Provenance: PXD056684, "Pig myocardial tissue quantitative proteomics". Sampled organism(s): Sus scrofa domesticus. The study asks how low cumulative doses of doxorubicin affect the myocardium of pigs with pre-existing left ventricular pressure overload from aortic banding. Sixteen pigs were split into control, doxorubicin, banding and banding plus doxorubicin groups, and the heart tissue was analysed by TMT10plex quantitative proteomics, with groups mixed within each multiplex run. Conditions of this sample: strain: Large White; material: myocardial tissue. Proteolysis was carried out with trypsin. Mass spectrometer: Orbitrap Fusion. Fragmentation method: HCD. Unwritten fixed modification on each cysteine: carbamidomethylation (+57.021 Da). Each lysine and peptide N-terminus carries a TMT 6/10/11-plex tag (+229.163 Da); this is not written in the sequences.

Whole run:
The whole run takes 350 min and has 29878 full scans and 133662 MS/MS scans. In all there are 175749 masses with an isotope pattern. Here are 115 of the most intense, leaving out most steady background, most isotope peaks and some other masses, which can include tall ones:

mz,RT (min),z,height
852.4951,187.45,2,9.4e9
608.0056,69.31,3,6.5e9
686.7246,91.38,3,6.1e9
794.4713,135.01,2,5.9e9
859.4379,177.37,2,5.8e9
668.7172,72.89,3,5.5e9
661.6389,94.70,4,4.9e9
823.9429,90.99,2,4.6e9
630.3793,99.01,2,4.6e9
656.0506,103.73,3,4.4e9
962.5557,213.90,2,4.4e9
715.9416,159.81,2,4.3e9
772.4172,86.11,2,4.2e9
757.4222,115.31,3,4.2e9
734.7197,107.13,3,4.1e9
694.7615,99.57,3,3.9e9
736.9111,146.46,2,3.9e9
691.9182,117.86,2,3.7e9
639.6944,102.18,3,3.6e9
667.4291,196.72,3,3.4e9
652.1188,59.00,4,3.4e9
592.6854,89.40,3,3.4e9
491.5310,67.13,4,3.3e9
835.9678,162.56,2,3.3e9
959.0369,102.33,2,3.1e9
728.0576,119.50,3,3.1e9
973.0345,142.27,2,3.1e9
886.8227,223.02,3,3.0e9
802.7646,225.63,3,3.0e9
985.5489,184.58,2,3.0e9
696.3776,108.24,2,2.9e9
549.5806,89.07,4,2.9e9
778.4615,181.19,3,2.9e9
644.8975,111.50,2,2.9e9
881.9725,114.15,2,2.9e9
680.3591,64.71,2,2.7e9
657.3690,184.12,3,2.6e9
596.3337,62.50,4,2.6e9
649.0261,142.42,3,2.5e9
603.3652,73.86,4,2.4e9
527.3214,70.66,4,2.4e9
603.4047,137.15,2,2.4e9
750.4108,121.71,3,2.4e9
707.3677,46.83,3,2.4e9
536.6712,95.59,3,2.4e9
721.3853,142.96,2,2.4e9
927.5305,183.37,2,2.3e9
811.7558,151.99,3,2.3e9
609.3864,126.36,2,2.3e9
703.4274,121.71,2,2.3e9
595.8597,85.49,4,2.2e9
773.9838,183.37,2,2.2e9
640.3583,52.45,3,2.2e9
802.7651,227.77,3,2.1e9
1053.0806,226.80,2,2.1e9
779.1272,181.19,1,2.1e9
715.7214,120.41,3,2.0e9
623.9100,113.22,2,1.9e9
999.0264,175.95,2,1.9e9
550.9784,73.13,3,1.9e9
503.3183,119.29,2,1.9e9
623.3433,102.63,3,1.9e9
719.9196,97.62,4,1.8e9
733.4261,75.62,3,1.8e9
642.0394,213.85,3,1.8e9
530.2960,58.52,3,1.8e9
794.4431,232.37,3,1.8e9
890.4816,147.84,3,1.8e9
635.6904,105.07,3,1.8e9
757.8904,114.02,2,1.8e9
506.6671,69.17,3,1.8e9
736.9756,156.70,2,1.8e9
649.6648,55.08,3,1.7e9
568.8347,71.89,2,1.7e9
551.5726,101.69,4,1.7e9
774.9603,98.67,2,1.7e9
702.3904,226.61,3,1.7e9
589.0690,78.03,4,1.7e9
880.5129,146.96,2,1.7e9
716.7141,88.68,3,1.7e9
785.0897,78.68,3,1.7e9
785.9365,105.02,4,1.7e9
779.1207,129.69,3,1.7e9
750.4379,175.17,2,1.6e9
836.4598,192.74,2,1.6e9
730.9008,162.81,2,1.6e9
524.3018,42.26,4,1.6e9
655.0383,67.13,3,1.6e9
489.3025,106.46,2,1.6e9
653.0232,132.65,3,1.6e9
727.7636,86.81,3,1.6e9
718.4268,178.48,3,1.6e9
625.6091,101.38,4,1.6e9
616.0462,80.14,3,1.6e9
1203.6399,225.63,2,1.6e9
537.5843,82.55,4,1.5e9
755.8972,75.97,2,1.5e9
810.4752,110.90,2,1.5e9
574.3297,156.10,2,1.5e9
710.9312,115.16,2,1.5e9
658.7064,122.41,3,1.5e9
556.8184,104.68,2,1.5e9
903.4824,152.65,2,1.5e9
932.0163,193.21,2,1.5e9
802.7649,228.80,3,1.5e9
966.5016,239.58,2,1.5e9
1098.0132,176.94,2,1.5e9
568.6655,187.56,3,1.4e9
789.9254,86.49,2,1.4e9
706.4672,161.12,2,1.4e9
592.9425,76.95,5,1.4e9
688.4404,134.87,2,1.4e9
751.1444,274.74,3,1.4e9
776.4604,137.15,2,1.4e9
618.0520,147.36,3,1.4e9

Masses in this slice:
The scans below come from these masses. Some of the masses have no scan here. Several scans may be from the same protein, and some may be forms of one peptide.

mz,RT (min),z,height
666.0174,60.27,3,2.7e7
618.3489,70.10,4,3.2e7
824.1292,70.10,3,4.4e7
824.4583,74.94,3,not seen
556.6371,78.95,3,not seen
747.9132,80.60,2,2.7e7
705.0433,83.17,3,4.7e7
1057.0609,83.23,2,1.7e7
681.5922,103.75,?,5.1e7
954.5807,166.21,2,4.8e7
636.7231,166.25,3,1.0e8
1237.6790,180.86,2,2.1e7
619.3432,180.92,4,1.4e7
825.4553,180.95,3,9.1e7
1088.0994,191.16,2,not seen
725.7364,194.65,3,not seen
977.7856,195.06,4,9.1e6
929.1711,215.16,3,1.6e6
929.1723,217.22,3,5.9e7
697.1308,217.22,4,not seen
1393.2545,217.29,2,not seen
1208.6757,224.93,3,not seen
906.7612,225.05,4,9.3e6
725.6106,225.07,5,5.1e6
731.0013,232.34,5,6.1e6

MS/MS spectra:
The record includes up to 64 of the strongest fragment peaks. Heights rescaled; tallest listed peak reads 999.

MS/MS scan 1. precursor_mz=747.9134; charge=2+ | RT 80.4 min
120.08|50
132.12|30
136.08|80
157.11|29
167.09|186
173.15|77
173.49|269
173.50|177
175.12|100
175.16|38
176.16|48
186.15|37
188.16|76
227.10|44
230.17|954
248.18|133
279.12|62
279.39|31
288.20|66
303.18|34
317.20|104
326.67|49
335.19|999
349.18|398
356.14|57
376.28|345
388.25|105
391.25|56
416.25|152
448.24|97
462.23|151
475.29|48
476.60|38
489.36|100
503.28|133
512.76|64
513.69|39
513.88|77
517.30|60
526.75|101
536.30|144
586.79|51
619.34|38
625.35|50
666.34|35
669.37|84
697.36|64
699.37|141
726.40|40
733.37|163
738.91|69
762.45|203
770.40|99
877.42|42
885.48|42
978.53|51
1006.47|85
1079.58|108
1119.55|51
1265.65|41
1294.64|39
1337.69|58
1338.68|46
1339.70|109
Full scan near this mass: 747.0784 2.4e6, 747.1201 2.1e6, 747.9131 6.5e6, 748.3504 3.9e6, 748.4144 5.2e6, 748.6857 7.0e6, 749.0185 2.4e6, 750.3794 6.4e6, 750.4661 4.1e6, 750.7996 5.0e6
Peptide candidates:
  WTTDGSEIK [99%]
Protein: Titin (A0A8D1CN76)
Peak labels: {"cleaved tag": 230.17, "y1": 376.28, "y5": 762.45, "b4": 733.37, "b1": 416.25, "y8": 1079.58, "a1": 388.25, "y2": 489.36, "b7": 1006.47, "parent-H2O^2+": 738.91, "b2": 517.30, "y7": 978.53, "b8": 1119.55}

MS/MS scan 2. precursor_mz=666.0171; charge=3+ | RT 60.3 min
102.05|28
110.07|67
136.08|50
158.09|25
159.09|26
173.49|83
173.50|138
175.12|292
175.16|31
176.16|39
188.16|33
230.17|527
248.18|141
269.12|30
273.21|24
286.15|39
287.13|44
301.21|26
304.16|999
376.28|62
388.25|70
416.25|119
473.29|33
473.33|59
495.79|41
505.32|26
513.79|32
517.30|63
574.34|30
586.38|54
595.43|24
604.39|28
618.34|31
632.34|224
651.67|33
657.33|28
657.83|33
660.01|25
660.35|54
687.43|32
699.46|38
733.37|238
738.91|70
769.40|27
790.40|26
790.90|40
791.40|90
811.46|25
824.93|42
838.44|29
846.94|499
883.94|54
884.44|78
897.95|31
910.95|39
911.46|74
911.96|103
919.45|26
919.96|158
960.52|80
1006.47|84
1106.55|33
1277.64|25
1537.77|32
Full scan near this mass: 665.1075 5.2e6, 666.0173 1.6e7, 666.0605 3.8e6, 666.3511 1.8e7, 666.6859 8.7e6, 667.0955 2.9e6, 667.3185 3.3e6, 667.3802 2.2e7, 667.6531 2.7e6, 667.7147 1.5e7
Relative to scan 1, this peptide measures about 501.22 Da heavier. Recurring here: that scan's b1, b2, b4 and b7.
Peptide candidates:
  WTTDGSEIKTDER [99%]
Protein: Titin (A0A8D1CN76)
Peak labels: {"y2": 304.16, "cleaved tag": 230.17, "b11^2+": 846.94, "y1": 175.12, "b4": 733.37, "y9^2+": 632.34, "b1": 416.25, "b12^2+ M+1": 911.96, "b7": 1006.47, "b12^2+": 911.46, "b9^2+": 738.91, "a1": 388.25, "b2": 517.30, "parent-H2O^3+ M+1": 660.35, "y2-NH3": 287.13, "y6^2+": 495.79, "y12^2+": 790.90, "y2-H2O": 286.15, "int(SEIK)": 687.43, "b3": 618.34, "int(KTD)": 574.34, "b11-NH3^2+": 838.44, "E immonium": 102.05, "b5": 790.40, "W immonium": 159.09, "parent-H2O^3+": 660.01, "y1-NH3": 158.09}

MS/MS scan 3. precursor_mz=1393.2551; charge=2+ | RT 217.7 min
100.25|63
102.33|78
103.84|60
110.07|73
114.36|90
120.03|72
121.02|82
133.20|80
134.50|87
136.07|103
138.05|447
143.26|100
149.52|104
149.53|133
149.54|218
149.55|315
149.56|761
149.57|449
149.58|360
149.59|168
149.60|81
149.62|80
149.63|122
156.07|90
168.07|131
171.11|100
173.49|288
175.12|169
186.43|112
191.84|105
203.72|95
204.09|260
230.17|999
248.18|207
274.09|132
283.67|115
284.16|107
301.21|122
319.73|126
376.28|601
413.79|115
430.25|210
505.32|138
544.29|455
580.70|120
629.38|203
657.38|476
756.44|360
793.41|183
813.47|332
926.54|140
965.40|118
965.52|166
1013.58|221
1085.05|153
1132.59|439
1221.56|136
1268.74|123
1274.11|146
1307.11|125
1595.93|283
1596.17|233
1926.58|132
Peptide candidates:
  AENIVGLSLPDTTIPIECQEK [99%]
Protein: Titin (A0A8D1CN76)
Peak labels: {"cleaved tag": 230.17, "y1": 376.28, "b4": 657.38, "b3": 544.29, "y7": 1132.59, "b5": 756.44, "b6": 813.47, "b8": 1013.58, "b2": 430.25, "a4": 629.38, "y4": 793.41, "b7": 926.54, "y2": 505.32, "b1": 301.21}

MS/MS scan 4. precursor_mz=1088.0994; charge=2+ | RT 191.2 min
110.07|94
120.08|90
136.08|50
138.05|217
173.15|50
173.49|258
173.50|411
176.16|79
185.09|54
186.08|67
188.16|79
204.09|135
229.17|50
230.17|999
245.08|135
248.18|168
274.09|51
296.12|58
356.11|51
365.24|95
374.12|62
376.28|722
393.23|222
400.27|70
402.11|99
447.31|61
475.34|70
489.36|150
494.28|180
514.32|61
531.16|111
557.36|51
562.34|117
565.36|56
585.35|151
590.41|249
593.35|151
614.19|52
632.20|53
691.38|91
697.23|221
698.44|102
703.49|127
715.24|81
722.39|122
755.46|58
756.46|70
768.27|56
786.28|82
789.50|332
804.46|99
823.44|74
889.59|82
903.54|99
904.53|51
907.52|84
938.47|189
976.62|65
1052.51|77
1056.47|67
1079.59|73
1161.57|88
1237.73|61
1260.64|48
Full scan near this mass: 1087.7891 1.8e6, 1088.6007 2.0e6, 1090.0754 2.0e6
Peptide candidates:
  YTVETDNFSSVLTIK [99%]
Protein: Titin (A0A8D1CN76)
Peak labels: {"cleaved tag": 230.17, "y1": 376.28, "y3": 590.41, "b1": 393.23, "b6": 938.47, "b2": 494.28, "b3": 593.35, "y2": 489.36, "y4": 703.49, "b4": 722.39, "a1": 365.24, "F immonium": 120.08, "y6": 889.59, "b7": 1052.51, "b5": 823.44, "parent-NH3^2+": 1079.59, "y7": 976.62, "y9": 1237.73, "a3": 565.36, "Y immonium": 136.08}

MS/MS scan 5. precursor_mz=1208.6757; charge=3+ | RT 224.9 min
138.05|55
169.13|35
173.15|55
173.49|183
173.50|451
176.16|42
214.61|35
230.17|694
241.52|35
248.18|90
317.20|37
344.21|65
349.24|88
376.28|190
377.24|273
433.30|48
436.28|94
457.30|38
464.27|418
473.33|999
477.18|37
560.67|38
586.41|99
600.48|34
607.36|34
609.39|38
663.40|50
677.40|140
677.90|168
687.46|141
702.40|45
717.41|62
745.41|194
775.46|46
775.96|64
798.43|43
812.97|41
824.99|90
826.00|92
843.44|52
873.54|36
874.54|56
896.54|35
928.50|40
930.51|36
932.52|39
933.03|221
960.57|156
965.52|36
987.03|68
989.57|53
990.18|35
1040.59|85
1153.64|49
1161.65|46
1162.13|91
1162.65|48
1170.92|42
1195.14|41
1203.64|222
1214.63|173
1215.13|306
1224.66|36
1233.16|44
Peptide candidates:
  FSPPSPPGKPVVTDITENAATVSWTLPK [99%]
Protein: Titin (A0A8D1CN76)
Peak labels: {"y2": 473.33, "cleaved tag": 230.17, "b2": 464.27, "b1": 377.24, "b14^2+": 933.03, "b5": 745.41, "y1": 376.28, "b9^2+ M+1": 677.90, "y6": 960.57, "y4": 687.46, "b9^2+": 677.40, "y3": 586.41, "a2": 436.28, "b12^2+": 824.99, "a1": 349.24, "b11^2+ M+1": 775.96, "b10-NH3^2+": 717.41, "b15^2+": 989.57, "b11^2+": 775.46, "b18^2+": 1161.65, "int(PPGK)": 609.39, "y5": 873.54, "y9-H2O^2+": 607.36}

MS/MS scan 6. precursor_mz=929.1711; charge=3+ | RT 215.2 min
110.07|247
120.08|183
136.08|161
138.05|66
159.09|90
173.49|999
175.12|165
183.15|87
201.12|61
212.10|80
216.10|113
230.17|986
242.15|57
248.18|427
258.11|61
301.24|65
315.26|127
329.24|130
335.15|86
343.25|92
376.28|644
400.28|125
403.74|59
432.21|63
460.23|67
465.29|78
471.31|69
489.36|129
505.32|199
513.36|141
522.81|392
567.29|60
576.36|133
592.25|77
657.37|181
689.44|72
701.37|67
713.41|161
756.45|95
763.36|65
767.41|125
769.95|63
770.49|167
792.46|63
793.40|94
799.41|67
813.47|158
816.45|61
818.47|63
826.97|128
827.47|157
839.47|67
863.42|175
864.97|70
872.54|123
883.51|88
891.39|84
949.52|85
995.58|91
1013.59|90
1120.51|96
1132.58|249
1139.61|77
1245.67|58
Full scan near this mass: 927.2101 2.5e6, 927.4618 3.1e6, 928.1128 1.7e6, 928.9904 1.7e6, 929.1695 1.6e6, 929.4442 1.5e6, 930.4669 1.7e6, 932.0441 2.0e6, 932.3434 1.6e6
Same neutral mass as scan 3, in a different charge state, but 3 min earlier. Shared peaks include that scan's b4, b5, b6, b8, y1, y2, y4 and y7.
Peptide candidates:
  AENIVGLSLPDTTIPIECQEK [90%]
Protein: Titin (A0A8D1CN76)
Peak labels: {"cleaved tag": 230.17, "y1": 376.28, "y7": 1132.58, "y2": 505.32, "b4": 657.37, "b6": 813.47, "b5": 756.45, "y4": 793.40, "b8-H2O": 995.58, "b8": 1013.59, "y8": 1245.67}

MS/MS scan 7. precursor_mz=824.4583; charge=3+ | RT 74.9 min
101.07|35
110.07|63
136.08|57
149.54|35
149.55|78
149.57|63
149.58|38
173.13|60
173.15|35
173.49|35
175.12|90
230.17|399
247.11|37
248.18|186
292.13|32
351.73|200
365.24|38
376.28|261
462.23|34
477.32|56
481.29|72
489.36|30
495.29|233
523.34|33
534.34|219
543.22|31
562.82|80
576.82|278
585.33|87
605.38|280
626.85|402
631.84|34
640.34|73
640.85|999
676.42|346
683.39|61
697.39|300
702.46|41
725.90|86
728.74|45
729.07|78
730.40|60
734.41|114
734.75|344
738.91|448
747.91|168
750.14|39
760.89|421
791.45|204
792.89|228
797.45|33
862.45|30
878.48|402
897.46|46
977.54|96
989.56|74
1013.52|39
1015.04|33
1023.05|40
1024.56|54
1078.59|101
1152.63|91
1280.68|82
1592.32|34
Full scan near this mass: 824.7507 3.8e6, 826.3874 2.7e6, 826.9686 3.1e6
Peptide candidates:
  KDTGEYQITVSN[Deamidated]AAGTK [99%]
Protein: Titin (A0A8D1CN76)
Peak labels: {"b7^2+": 640.85, "b9-H2O^2+": 738.91, "y7": 878.48, "cleaved tag": 230.17, "y5": 676.42, "b8^2+": 697.39, "y4": 605.38, "b6^2+": 576.82, "y1": 376.28, "b5^2+": 495.29, "y3": 534.34, "y6": 791.45, "b2^2+": 351.73, "b9^2+": 747.91, "y9": 1078.59, "y8": 977.54, "b6": 1152.63, "b7": 1280.68, "b5": 989.56, "Y immonium": 136.08, "y2": 477.32, "b2": 702.46, "Q immonium": 101.07, "b7-H2O^2+": 631.84, "b10^2+": 797.45, "int(YQ)": 292.13}

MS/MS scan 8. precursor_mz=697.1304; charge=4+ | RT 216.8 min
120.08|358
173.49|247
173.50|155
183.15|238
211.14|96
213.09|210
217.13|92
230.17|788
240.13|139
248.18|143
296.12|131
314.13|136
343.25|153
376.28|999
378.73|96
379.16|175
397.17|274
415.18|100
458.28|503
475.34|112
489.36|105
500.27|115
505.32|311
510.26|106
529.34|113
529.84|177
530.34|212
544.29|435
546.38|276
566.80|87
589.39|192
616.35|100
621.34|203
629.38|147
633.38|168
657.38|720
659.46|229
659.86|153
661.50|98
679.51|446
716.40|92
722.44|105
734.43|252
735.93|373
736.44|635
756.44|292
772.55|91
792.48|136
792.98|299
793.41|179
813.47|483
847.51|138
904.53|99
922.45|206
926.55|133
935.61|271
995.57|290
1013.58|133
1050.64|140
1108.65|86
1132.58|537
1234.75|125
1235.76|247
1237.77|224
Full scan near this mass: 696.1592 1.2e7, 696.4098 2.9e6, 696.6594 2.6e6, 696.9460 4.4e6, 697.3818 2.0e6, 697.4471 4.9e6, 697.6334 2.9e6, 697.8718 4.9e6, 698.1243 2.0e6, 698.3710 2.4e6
The same neutral mass as scan 6, at another charge, but 2 min later. Recurring here: that scan's b4, b5, b6, b8, y1, y2, y4 and y7.
Peptide candidates:
  AENIVGLSLPDTTIPIECQEK [99%]
Protein: Titin (A0A8D1CN76)
Peak labels: {"y1": 376.28, "cleaved tag": 230.17, "b4": 657.38, "y7": 1132.58, "b6": 813.47, "b3": 544.29, "y2": 505.32, "b5": 756.44, "b8-H2O": 995.57, "y5": 922.45, "y4": 793.41, "y3": 633.38, "a4": 629.38, "int(PDT)": 314.13, "b7": 926.55, "b8": 1013.58, "int(PDT-H2O)": 296.12, "int(PDTT)": 415.18, "y3-NH3": 616.35, "y7^2+": 566.80, "b9-H2O": 1108.65}

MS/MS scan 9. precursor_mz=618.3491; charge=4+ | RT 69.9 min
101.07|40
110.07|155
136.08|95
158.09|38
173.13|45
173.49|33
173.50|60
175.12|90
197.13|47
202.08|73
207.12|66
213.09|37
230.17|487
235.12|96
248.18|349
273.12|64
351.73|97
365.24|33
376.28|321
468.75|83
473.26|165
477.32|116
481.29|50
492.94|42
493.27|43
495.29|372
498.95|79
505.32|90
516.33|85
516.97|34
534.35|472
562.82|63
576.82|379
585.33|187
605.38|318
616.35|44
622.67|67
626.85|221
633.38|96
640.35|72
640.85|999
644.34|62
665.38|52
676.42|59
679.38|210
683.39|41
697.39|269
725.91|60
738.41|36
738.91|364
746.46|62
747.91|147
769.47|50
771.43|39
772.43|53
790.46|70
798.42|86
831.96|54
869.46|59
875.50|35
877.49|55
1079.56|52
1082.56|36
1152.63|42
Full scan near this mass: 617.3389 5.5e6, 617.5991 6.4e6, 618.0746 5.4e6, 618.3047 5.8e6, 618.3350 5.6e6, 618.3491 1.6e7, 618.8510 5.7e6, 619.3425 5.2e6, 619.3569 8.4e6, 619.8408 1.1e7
Compared with scan 7, this peptide measures about 0.99 Da lighter. Shared peaks include scan 7's b7^2+, b8^2+, b9^2+, y1, y2, y3, y4 and y5. Shifted by that mass: scan 7's y6 to 790.46, y7 to 877.49.
Peptide candidates:
  KDTGEYQITVSNAAGTK [99%]
Protein: Titin (A0A8D1CN76)
Peak labels: {"b7^2+": 640.85, "cleaved tag": 230.17, "y3": 534.35, "b6^2+": 576.82, "b5^2+": 495.29, "b9-H2O^2+": 738.91, "y1": 376.28, "y4": 605.38, "b8^2+": 697.39, "b9^2+": 747.91, "y2": 477.32, "b2^2+": 351.73, "Y immonium": 136.08, "y3-H2O": 516.33, "int(SN)": 202.08, "y6": 790.46, "int(SNA)": 273.12, "y5": 676.42, "y7": 877.49, "b11-H2O^2+": 831.96, "b6": 1152.63, "Q immonium": 101.07}

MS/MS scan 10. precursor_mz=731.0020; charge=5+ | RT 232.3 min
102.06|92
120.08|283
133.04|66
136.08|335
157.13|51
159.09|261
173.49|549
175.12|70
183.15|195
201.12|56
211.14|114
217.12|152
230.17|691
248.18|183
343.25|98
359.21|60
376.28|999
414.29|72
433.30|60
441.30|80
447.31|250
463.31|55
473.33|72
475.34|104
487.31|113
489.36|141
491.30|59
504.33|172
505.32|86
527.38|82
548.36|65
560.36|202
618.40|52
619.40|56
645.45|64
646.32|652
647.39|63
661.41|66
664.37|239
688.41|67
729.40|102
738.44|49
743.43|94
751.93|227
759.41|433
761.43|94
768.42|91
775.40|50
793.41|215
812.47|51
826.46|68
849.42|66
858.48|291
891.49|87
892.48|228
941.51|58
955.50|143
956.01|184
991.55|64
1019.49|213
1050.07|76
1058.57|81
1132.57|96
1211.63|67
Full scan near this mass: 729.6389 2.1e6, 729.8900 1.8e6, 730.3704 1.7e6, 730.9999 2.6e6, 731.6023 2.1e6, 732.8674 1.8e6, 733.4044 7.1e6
Peptide candidates:
  ETADLVWTKPLSDGGSPILGYVVECQK with an M+1 precursor [99%]
Protein: Titin (A0A8D1CN76)
Peak labels: {"y1": 376.28, "cleaved tag": 230.17, "b4": 646.32, "b5": 759.41, "Y immonium": 136.08, "b6": 858.48, "W immonium": 159.09, "y3": 664.37, "y5": 892.48, "b9^2+": 751.93, "y4": 793.41, "int(PL-CO)": 183.15, "y2": 504.33, "int(PL)": 211.14, "y2-NH3": 487.31, "E immonium": 102.06, "b16^2+": 1058.57, "b16-NH3^2+": 1050.07, "y8": 1211.63, "C(cam) immonium": 133.04, "y6": 991.55, "b1": 359.21, "int(LS)": 201.12, "y4-H2O": 775.40}

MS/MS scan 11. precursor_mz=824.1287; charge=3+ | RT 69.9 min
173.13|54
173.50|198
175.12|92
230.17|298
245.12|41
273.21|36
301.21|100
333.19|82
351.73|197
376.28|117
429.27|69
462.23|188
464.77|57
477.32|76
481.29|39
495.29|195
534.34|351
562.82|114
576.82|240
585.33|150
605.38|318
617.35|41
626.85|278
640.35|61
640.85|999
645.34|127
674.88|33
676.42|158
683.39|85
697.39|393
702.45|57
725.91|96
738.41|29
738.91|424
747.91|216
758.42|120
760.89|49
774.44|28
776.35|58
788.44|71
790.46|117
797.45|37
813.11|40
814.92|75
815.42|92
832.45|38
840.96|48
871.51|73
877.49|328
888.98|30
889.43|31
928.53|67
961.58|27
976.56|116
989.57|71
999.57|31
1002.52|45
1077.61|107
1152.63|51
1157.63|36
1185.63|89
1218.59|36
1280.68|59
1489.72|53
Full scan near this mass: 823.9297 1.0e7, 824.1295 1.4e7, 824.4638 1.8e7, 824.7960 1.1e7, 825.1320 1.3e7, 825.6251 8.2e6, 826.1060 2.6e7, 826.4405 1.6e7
Same neutral mass as scan 9, at another charge and at about the same time. The peaks in common include that scan's b9^2+, y1, y2, y3, y4, y5, y6 and y7.
Peptide candidates:
  KDTGEYQITVSNAAGTK [99%]
Protein: Titin (A0A8D1CN76)
Peak labels: {"b7^2+": 640.85, "b9-H2O^2+": 738.91, "b8^2+": 697.39, "y3": 534.34, "y7": 877.49, "y4": 605.38, "cleaved tag": 230.17, "b6^2+": 576.82, "b9^2+": 747.91, "b2^2+": 351.73, "b5^2+": 495.29, "y5": 676.42, "y6": 790.46, "y1": 376.28, "y8": 976.56, "y9": 1077.61, "y2": 477.32, "b5": 989.57, "b10-H2O^2+": 788.44, "b7": 1280.68, "b2": 702.45, "b6": 1152.63, "b11^2+": 840.96, "b11-NH3^2+": 832.45, "b10^2+": 797.45, "b12-H2O^2+": 888.98, "a5": 961.58}
Probably mixed in: AQSELLGAADEASR [z=2] - y1 175.12, y3 333.19, b2 429.27, y4 462.23, b4 645.34, b5 758.42, y8 776.35, b6 871.51, y9 889.43, b7 928.53, b8 999.57, y10 1002.52, b10 1185.63, y12 1218.59

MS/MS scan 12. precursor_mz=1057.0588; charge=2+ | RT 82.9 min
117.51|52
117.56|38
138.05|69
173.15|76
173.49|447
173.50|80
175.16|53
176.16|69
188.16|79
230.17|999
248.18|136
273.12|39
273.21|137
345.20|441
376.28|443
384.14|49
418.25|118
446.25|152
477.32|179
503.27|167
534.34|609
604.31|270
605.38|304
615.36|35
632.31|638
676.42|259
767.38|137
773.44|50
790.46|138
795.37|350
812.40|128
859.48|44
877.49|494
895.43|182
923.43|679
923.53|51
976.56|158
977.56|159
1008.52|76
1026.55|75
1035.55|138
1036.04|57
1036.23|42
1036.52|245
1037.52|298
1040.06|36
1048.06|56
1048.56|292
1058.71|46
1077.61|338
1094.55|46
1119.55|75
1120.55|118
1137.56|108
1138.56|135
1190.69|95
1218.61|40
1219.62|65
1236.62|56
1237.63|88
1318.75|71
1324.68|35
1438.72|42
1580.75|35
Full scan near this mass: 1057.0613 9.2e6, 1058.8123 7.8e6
Against scan 11, this peptide measures about 357.26 Da lighter. The peaks in common include scan 11's y2, y3, y4, y5, y6, y7, y8 and y9. Moved by the same mass: that scan's b2 to 345.20 (b1 here), b5 to 632.31 (b4 here), b6 to 795.37 (b5 here), b7 to 923.43 (b6 here).
Peptide candidates:
  DTGEYQITVSNAAGTK [99%]
Protein: Titin (A0A8D1CN76)
Peak labels: {"cleaved tag": 230.17, "b6": 923.43, "b4": 632.31, "y3": 534.34, "y7": 877.49, "y1": 376.28, "b1": 345.20, "b5": 795.37, "y9": 1077.61, "y4": 605.38, "b7 M+1": 1037.52, "parent-NH3^2+": 1048.56, "a4": 604.31, "y5": 676.42, "b7": 1036.52, "a6": 895.43, "y2": 477.32, "b3": 503.27, "y8 M+1": 977.56, "y8": 976.56, "b2": 446.25, "y6": 790.46, "a5": 767.38, "b8 M+1": 1138.56, "a2": 418.25, "b8": 1137.56, "y10": 1190.69, "a7": 1008.52, "b8-H2O": 1119.55, "y11": 1318.75, "parent-H2O^2+": 1048.06, "b9": 1236.62, "y6-NH3": 773.44, "y7-H2O": 859.48, "b9-H2O": 1218.61, "int(SNA)": 273.12}

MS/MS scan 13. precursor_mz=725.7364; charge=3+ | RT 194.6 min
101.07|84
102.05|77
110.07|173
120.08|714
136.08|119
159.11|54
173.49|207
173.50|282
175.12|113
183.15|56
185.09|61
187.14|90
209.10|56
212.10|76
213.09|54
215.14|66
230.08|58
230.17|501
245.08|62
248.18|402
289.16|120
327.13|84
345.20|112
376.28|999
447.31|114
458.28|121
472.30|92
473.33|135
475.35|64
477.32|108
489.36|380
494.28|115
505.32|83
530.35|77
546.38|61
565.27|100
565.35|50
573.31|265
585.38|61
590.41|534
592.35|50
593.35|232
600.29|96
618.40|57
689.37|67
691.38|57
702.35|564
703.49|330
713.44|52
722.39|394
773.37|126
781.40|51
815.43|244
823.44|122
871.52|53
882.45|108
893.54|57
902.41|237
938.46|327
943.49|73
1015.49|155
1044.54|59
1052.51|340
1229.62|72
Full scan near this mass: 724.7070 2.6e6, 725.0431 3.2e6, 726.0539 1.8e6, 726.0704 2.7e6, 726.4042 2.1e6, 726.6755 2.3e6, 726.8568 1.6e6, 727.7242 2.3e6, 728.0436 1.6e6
The same neutral mass as scan 4, at another charge, but 3 min later. Shared peaks include scan 4's b4, b5, b6, b7, y1, y2, y3 and y4.
Peptide candidates:
  YTVETDNFSSVLTIK [99%]
Protein: Titin (A0A8D1CN76)
Peak labels: {"y1": 376.28, "F immonium": 120.08, "y3": 590.41, "cleaved tag": 230.17, "b4": 722.39, "y2": 489.36, "b7": 1052.51, "y4": 703.49, "b6": 938.46, "b3": 593.35, "b5": 823.44, "Y immonium": 136.08, "b2": 494.28, "int(LT-CO)": 187.14, "E immonium": 102.05, "int(LT)": 215.14, "int(DN)": 230.08, "a3": 565.35}

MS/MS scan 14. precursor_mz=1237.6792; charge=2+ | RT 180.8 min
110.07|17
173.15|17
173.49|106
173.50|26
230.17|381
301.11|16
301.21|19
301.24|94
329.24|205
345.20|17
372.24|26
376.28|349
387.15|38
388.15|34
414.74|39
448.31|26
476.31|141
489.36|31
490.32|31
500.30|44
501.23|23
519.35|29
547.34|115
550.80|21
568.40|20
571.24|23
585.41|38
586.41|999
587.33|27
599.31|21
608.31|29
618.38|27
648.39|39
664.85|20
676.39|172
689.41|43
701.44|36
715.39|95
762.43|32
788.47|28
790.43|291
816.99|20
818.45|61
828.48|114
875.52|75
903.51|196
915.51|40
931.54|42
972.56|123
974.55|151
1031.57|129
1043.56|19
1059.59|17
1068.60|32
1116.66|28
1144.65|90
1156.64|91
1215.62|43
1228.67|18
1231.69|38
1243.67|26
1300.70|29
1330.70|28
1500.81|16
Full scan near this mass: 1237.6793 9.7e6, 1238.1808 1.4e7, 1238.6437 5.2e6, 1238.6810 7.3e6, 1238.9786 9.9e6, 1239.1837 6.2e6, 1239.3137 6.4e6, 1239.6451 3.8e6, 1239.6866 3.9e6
Peptide candidates:
  VFAENLAGLSSPSPSSDPIK [99%]
Protein: Titin (A0A8D1CN76)
Peak labels: {"y3": 586.41, "cleaved tag": 230.17, "y1": 376.28, "b5": 790.43, "b1": 329.24, "b6": 903.51, "b4": 676.39, "b7": 974.55, "b2": 476.31, "b8": 1031.57, "y7": 972.56, "b3": 547.34, "a1": 301.24, "y9": 1156.64, "b9": 1144.65, "a6": 875.52, "a4": 648.39, "b10": 1231.69, "int(PSSD)": 387.15, "y4": 701.44, "a5": 762.43, "y2": 489.36, "a3": 519.35, "b11-H2O": 1300.70, "a9": 1116.66, "y5": 788.47, "y11": 1330.70, "a2": 448.31, "y10": 1243.67, "int(PSPSSD)": 571.24, "y3-H2O": 568.40, "parent-H2O^2+": 1228.67, "y8": 1059.59, "y13": 1500.81}
Probably mixed in: AAQSQLSQGDLVVAIDGVNTDTMTHLEAQNK [z=3] - b2 372.24, y2 490.32, b3 500.30, b4 587.33, y3 618.38, y4 689.41, b5 715.39, y5 818.45, b6 828.48, b7 915.51, y6 931.54, b8 1043.56, y7 1068.60, b10 1215.62

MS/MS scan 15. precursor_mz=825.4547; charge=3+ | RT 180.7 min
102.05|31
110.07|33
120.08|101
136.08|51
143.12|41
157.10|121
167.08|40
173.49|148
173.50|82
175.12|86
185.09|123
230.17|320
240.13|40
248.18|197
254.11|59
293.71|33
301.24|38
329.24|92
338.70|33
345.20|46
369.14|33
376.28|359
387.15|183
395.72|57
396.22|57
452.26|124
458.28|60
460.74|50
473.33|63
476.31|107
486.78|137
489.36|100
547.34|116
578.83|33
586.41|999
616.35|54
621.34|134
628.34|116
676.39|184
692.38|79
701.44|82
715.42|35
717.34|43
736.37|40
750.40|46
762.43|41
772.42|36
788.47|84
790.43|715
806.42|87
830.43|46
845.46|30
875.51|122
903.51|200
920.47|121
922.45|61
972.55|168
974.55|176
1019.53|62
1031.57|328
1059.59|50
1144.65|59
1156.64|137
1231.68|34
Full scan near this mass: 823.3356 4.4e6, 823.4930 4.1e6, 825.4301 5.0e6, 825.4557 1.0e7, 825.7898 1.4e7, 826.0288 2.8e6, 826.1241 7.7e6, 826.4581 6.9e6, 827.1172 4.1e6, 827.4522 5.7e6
The same neutral mass as scan 14, at another charge and at about the same time. Shared peaks include that scan's y1, y2, y3, y4, y5, y7, y8 and y9.
Peptide candidates:
  VFAENLAGLSSPSPSSDPIK [99%]
Protein: Titin (A0A8D1CN76)
Peak labels: {"y3": 586.41, "b5": 790.43, "y1": 376.28, "b8": 1031.57, "cleaved tag": 230.17, "b6": 903.51, "b4": 676.39, "int(PSSD)": 387.15, "b7": 974.55, "y7": 972.55, "y9": 1156.64, "y7^2+": 486.78, "int(SP)": 185.09, "y6": 875.51, "int(SP-CO)": 157.10, "b3": 547.34, "b2": 476.31, "F immonium": 120.08, "y2": 489.36, "b1": 329.24, "y5": 788.47, "y4": 701.44, "b9": 1144.65, "y8": 1059.59, "a5": 762.43, "int(SP-H2O)": 167.08, "a1": 301.24, "b5-H2O": 772.42, "b10": 1231.68, "y9^2+": 578.83, "y3^2+": 293.71, "E immonium": 102.05}

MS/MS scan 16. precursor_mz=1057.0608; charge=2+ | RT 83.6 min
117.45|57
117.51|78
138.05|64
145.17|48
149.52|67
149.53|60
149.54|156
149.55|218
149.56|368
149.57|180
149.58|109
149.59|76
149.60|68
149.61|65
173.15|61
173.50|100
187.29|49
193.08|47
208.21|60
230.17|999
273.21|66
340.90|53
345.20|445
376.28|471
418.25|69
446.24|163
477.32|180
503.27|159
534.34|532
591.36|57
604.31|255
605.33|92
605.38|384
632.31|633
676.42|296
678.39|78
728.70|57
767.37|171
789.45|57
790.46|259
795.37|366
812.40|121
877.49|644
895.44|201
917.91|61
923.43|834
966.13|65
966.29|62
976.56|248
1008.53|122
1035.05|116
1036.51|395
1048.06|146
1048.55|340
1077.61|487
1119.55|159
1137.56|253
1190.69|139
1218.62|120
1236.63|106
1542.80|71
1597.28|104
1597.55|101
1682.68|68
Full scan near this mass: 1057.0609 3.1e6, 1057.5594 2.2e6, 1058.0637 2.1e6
Same precursor as scan 12. Recurring here: scan 12's y3, y4, y5, y6, y7, y8, y9 and y10.
Peptide candidates:
  DTGEYQITVSNAAGTK [99%]
Protein: Titin (A0A8D1CN76)
Peak labels: {"cleaved tag": 230.17, "b6": 923.43, "y7": 877.49, "b4": 632.31, "y3": 534.34, "y9": 1077.61, "y1": 376.28, "b1": 345.20, "b7": 1036.51, "y4": 605.38, "b5": 795.37, "parent-NH3^2+": 1048.55, "y5": 676.42, "y6": 790.46, "a4": 604.31, "b8": 1137.56, "y8": 976.56, "a6": 895.44, "y2": 477.32, "a5": 767.37, "b2": 446.24, "b3": 503.27, "b8-H2O": 1119.55, "parent-H2O^2+": 1048.06, "y10": 1190.69, "b9-H2O": 1218.62, "b9": 1236.63, "a2": 418.25}

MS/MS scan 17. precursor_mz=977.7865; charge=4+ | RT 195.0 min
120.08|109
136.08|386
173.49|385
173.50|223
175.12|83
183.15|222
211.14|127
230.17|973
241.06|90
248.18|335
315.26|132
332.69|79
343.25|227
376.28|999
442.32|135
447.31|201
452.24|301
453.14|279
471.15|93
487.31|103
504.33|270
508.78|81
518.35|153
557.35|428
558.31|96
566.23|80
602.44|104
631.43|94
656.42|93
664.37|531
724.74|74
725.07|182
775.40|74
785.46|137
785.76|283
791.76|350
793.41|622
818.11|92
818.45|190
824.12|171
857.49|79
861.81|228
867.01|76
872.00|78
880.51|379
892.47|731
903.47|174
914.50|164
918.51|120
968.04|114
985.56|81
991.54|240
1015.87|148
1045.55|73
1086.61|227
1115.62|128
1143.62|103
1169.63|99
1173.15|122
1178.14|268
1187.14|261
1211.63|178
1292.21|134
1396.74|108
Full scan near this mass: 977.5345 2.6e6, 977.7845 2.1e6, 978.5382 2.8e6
Peptide candidates:
  TRETADLVWTKPLSDGGSPILGYVVECQK with an M+1 precursor [99%]
Protein: Titin (A0A8D1CN76)
Peak labels: {"y1": 376.28, "cleaved tag": 230.17, "y5": 892.47, "y4": 793.41, "y3": 664.37, "Y immonium": 136.08, "b11^2+": 880.51, "b18^3+": 791.76, "b6^2+": 452.24, "y2": 504.33, "b18-H2O^2+": 1178.14, "b18^2+": 1187.14, "y6": 991.54, "b20^3+": 861.81, "b15^2+": 1086.61, "int(PL-CO)": 183.15, "b15^3+ M+1": 725.07, "y8": 1211.63, "b6": 903.47, "b19^3+": 824.12, "b20^2+": 1292.21, "b8": 1115.62, "int(PL)": 211.14, "b22^3+": 918.51, "b17^2+": 1143.62, "y2-NH3": 487.31, "b8^2+": 558.31, "b7^2+": 508.78, "y3^2+": 332.69, "b11-NH3^2+": 872.00, "y4-H2O": 775.40, "b15^3+": 724.74}

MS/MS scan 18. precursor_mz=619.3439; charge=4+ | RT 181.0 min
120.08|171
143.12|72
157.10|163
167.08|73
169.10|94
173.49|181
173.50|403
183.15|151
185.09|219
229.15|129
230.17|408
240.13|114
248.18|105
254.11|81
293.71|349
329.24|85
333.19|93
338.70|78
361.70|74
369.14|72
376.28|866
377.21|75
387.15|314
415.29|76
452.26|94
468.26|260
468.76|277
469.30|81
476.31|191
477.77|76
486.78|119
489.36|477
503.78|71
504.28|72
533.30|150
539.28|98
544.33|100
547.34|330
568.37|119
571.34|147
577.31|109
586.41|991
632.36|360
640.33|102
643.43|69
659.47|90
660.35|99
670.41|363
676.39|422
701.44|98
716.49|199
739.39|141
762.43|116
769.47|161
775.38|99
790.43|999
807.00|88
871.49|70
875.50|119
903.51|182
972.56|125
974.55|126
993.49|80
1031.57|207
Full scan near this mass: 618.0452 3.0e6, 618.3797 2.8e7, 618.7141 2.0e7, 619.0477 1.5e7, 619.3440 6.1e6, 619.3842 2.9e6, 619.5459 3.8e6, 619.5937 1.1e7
The same neutral mass as scan 14, in a different charge state and at about the same time. Recurring here: that scan's b6, b7, b8, y1, y2, y3, y4 and y7.
Peptide candidates:
  VFAENLAGLSSPSPSSDPIK [99%]
Protein: Titin (A0A8D1CN76)
Peak labels: {"b5": 790.43, "y3": 586.41, "y1": 376.28, "y2": 489.36, "b4": 676.39, "cleaved tag": 230.17, "y3^2+": 293.71, "b3": 547.34, "int(PSSD)": 387.15, "int(SP)": 185.09, "b8": 1031.57, "b2": 476.31, "b6": 903.51, "F immonium": 120.08, "int(SP-CO)": 157.10, "b7": 974.55, "y7": 972.56, "y7^2+": 486.78, "y6": 875.50, "a5": 762.43, "y4": 701.44, "b1": 329.24, "int(SP-H2O)": 167.08}

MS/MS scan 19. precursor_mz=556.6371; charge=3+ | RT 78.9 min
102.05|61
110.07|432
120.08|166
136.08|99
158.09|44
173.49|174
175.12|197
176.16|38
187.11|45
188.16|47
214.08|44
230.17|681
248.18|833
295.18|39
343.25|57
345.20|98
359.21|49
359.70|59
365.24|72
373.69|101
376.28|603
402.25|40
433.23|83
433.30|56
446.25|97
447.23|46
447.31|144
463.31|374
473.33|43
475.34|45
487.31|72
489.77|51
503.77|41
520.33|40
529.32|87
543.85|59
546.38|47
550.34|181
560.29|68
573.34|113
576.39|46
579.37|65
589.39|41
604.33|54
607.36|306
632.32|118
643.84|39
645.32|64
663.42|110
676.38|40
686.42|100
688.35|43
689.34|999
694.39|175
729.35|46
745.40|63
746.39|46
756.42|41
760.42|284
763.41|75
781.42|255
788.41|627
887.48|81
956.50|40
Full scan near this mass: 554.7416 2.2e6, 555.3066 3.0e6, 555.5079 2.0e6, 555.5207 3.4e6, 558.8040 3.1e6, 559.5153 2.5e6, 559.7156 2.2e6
Peptide candidates:
  DTWGVVSSGSSK [99%]
Protein: Titin (A0A8D1CN76)
Peak labels: {"b4": 689.34, "cleaved tag": 230.17, "b5": 788.41, "y1": 376.28, "y2": 463.31, "y4": 607.36, "a5": 760.42, "y6": 781.42, "y3": 550.34, "y5": 694.39, "b3": 632.32, "b1": 345.20, "b2": 446.25, "b6": 887.48, "y6-H2O": 763.41, "a3": 604.33, "int(VS)": 187.11, "y5-H2O": 676.38, "b7-H2O": 956.50, "y4-H2O^2+": 295.18}

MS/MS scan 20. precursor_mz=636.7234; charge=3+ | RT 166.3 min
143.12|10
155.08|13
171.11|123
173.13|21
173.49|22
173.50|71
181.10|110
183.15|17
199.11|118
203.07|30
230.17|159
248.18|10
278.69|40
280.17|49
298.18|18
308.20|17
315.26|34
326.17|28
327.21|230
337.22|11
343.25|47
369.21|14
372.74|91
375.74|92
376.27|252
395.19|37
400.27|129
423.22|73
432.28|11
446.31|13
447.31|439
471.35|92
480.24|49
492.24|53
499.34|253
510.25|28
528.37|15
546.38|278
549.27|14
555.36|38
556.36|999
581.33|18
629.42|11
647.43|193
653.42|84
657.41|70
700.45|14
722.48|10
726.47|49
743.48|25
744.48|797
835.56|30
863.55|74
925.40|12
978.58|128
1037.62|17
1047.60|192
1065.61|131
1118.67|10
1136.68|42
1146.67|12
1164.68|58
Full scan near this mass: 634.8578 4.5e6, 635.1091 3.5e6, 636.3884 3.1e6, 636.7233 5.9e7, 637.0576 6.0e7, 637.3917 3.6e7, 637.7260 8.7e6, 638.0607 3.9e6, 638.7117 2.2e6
Peptide candidates:
  IGVGPPLDSVPTVAK [99%]
Protein: Titin (A0A8D1CN76)
Peak labels: {"b4": 556.36, "y5": 744.48, "y2": 447.31, "y3": 546.38, "b3": 499.34, "y1": 376.27, "y4": 647.43, "b9-H2O": 1047.60, "cleaved tag": 230.17, "b9": 1065.61, "b2": 400.27, "b8": 978.58, "int(VA)": 171.11, "int(PT)": 199.11, "int(PT-H2O)": 181.10, "a3": 471.35, "y5^2+": 372.74, "b5": 653.42, "b7": 863.55, "int(PPLD)": 423.22, "b10": 1164.68, "y5-H2O": 726.47, "int(VPT-H2O)": 280.17, "b1": 343.25, "a10": 1136.68, "a1": 315.26, "a7": 835.56, "int(DS)": 203.07, "int(PPLDS)": 510.25, "int(PLD)": 326.17, "int(VPT)": 298.18, "int(PPL)": 308.20, "a9": 1037.62, "y3-H2O": 528.37, "int(PTVA)": 369.21, "int(GP)": 155.08, "b10-H2O": 1146.67, "y4-H2O": 629.42, "int(VA-CO)": 143.12}

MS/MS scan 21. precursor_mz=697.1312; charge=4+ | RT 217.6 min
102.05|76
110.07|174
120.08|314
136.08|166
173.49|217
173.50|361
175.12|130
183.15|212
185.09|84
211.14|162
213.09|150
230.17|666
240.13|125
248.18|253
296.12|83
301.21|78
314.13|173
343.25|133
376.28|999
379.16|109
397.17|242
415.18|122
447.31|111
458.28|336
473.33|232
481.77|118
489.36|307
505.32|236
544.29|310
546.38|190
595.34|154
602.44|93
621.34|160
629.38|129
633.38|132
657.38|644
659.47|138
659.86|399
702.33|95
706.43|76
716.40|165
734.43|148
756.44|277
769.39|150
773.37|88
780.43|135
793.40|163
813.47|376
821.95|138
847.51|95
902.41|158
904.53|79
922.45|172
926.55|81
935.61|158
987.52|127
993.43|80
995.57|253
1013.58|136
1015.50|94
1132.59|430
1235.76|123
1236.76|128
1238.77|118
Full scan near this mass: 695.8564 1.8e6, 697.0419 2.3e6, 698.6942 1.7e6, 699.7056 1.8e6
The same neutral mass as scan 3, in a different charge state and at about the same time. Recurring here: scan 3's b5, b6, b7, b8, y1, y2, y4 and y7.
Peptide candidates:
  AENIVGLSLPDTTIPIECQEK [99%]
Protein: Titin (A0A8D1CN76)
Peak labels: {"y1": 376.28, "cleaved tag": 230.17, "b4": 657.38, "y7": 1132.59, "b6": 813.47, "b3": 544.29, "b5": 756.44, "b8-H2O": 995.57, "y2": 505.32, "int(PDT)": 314.13, "y5": 922.45, "y4": 793.40, "b8": 1013.58, "y3": 633.38, "a4": 629.38, "int(PDTT)": 415.18, "int(PDT-H2O)": 296.12, "b7": 926.55, "b1": 301.21, "E immonium": 102.05}
Probably mixed in: MEKDLNELQTLIEAHFENR [z=4] - y1 175.12, y5 702.33, y6 773.37, b3 847.51, y7 902.41, y8 1015.50

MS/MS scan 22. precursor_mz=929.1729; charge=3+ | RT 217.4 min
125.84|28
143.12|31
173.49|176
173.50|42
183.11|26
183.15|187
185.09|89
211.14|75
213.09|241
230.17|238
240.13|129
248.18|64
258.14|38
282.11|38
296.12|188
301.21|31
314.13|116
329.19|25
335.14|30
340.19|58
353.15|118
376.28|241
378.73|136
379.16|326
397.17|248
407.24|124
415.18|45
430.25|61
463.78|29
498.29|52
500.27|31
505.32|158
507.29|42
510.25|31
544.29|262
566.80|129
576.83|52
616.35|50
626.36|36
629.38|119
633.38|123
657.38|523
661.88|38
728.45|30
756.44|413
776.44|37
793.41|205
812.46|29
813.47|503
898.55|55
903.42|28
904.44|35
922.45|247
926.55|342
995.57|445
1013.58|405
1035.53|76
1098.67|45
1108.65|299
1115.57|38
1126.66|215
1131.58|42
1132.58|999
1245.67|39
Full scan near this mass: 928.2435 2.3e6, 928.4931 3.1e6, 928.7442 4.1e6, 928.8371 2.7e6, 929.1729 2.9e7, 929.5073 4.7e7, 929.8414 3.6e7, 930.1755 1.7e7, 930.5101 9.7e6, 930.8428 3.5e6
Same neutral mass as scan 21, at another charge and at about the same time. Recurring here: scan 21's b7, b8, y1, y2, y3, y4, y5 and y7.
Peptide candidates:
  AENIVGLSLPDTTIPIECQEK [99%]
Protein: Titin (A0A8D1CN76)
Peak labels: {"y7": 1132.58, "b4": 657.38, "b6": 813.47, "b8-H2O": 995.57, "b5": 756.44, "b8": 1013.58, "b7": 926.55, "b9-H2O": 1108.65, "b3": 544.29, "y5": 922.45, "y1": 376.28, "int(PD)": 213.09, "cleaved tag": 230.17, "b9": 1126.66, "y4": 793.41, "int(PDT-H2O)": 296.12, "int(LP-CO)": 183.15, "y2": 505.32, "int(GLS-H2O)": 240.13, "y7^2+": 566.80, "y3": 633.38, "a4": 629.38, "int(PDT)": 314.13, "int(PD-CO)": 185.09, "y6": 1035.53, "int(LP)": 211.14, "b2": 430.25, "int(PIE)": 340.19, "a7": 898.55, "y3-NH3": 616.35, "a9": 1098.67, "int(PDTT)": 415.18, "y8": 1245.67, "int(GLS)": 258.14, "y7-NH3": 1115.57, "y5-H2O": 904.44, "b1": 301.21, "a5": 728.45}

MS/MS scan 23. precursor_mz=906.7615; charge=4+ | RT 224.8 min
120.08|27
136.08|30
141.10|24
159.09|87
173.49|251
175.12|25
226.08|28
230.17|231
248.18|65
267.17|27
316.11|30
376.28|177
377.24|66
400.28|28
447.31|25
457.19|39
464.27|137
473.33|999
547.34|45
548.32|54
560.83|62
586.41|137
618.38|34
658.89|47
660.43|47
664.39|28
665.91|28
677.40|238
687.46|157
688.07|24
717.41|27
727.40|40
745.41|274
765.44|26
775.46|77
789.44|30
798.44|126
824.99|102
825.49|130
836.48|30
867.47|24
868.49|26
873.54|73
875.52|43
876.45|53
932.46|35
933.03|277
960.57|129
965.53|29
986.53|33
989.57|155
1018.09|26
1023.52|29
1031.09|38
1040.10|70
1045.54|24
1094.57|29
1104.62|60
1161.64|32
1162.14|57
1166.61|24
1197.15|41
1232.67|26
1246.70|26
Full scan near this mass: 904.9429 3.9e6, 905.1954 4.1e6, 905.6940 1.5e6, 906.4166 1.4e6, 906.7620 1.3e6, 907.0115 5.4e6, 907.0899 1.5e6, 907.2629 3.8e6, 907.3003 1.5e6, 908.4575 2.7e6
Same neutral mass as scan 5, at another charge and at about the same time. Recurring here: that scan's b15^2+, b18^2+, y1, y2, y3, y4, y5 and y6.
Peptide candidates:
  FSPPSPPGKPVVTDITENAATVSWTLPK [99%]
Protein: Titin (A0A8D1CN76)
Peak labels: {"y2": 473.33, "b14^2+": 933.03, "b5": 745.41, "b9^2+": 677.40, "cleaved tag": 230.17, "y1": 376.28, "y4": 687.46, "b15^2+": 989.57, "b2": 464.27, "y3": 586.41, "b12^2+ M+1": 825.49, "y6": 960.57, "b12^2+": 824.99, "W immonium": 159.09, "b11^2+": 775.46, "y5": 873.54, "b16^2+": 1040.10, "b1": 377.24, "b17^2+": 1104.62, "b18^2+ M+1": 1162.14, "b13^2+": 875.52, "b19^2+": 1197.15, "b5-H2O": 727.40, "b16-H2O^2+": 1031.09, "b18^2+": 1161.64, "b10-NH3^2+": 717.41, "F immonium": 120.08, "b20^2+": 1232.67}

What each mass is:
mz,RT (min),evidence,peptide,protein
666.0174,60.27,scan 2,WTTDGSEIKTDER,Titin (A0A8D1CN76)
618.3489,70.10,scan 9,KDTGEYQITVSNAAGTK,Titin (A0A8D1CN76)
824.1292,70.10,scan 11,KDTGEYQITVSNAAGTK,Titin (A0A8D1CN76)
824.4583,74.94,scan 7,KDTGEYQITVSN[Deamidated]AAGTK,Titin (A0A8D1CN76)
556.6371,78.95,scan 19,DTWGVVSSGSSK,Titin (A0A8D1CN76)
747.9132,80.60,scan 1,WTTDGSEIK,Titin (A0A8D1CN76)
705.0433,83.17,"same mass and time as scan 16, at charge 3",DTGEYQITVSNAAGTK,Titin (A0A8D1CN76)
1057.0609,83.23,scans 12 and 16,DTGEYQITVSNAAGTK,Titin (A0A8D1CN76)
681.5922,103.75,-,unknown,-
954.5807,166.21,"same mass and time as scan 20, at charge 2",IGVGPPLDSVPTVAK,Titin (A0A8D1CN76)
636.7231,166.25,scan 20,IGVGPPLDSVPTVAK,Titin (A0A8D1CN76)
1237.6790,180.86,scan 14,VFAENLAGLSSPSPSSDPIK,Titin (A0A8D1CN76)
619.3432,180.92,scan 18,VFAENLAGLSSPSPSSDPIK,Titin (A0A8D1CN76)
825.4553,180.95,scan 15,VFAENLAGLSSPSPSSDPIK,Titin (A0A8D1CN76)
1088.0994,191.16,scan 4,YTVETDNFSSVLTIK,Titin (A0A8D1CN76)
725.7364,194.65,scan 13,YTVETDNFSSVLTIK,Titin (A0A8D1CN76)
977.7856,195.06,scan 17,TRETADLVWTKPLSDGGSPILGYVVECQK with an M+1 precursor,Titin (A0A8D1CN76)
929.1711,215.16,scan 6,AENIVGLSLPDTTIPIECQEK,Titin (A0A8D1CN76)
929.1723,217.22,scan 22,AENIVGLSLPDTTIPIECQEK,Titin (A0A8D1CN76)
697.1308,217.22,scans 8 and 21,AENIVGLSLPDTTIPIECQEK,Titin (A0A8D1CN76)
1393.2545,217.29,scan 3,AENIVGLSLPDTTIPIECQEK,Titin (A0A8D1CN76)
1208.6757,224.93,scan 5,FSPPSPPGKPVVTDITENAATVSWTLPK,Titin (A0A8D1CN76)
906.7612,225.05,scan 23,FSPPSPPGKPVVTDITENAATVSWTLPK,Titin (A0A8D1CN76)
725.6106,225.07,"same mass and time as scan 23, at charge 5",FSPPSPPGKPVVTDITENAATVSWTLPK,Titin (A0A8D1CN76)
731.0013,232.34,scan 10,ETADLVWTKPLSDGGSPILGYVVECQK with an M+1 precursor,Titin (A0A8D1CN76)

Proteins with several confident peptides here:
- Scans 1, 2, 3, 4, 5, 6, 7, 8, 9, 10, 11, 12, 13, 14, 15, 16, 17, 18, 19, 20, 21, 22 and 23: 12 peptides of Titin (A0A8D1CN76). These scans cover residues 11081-11101, 11141-11168, 11173-11189, 11246-11257, 11281-11295, 11298-11325, 11374-11393 and 11413-11441 of its 27023 residues.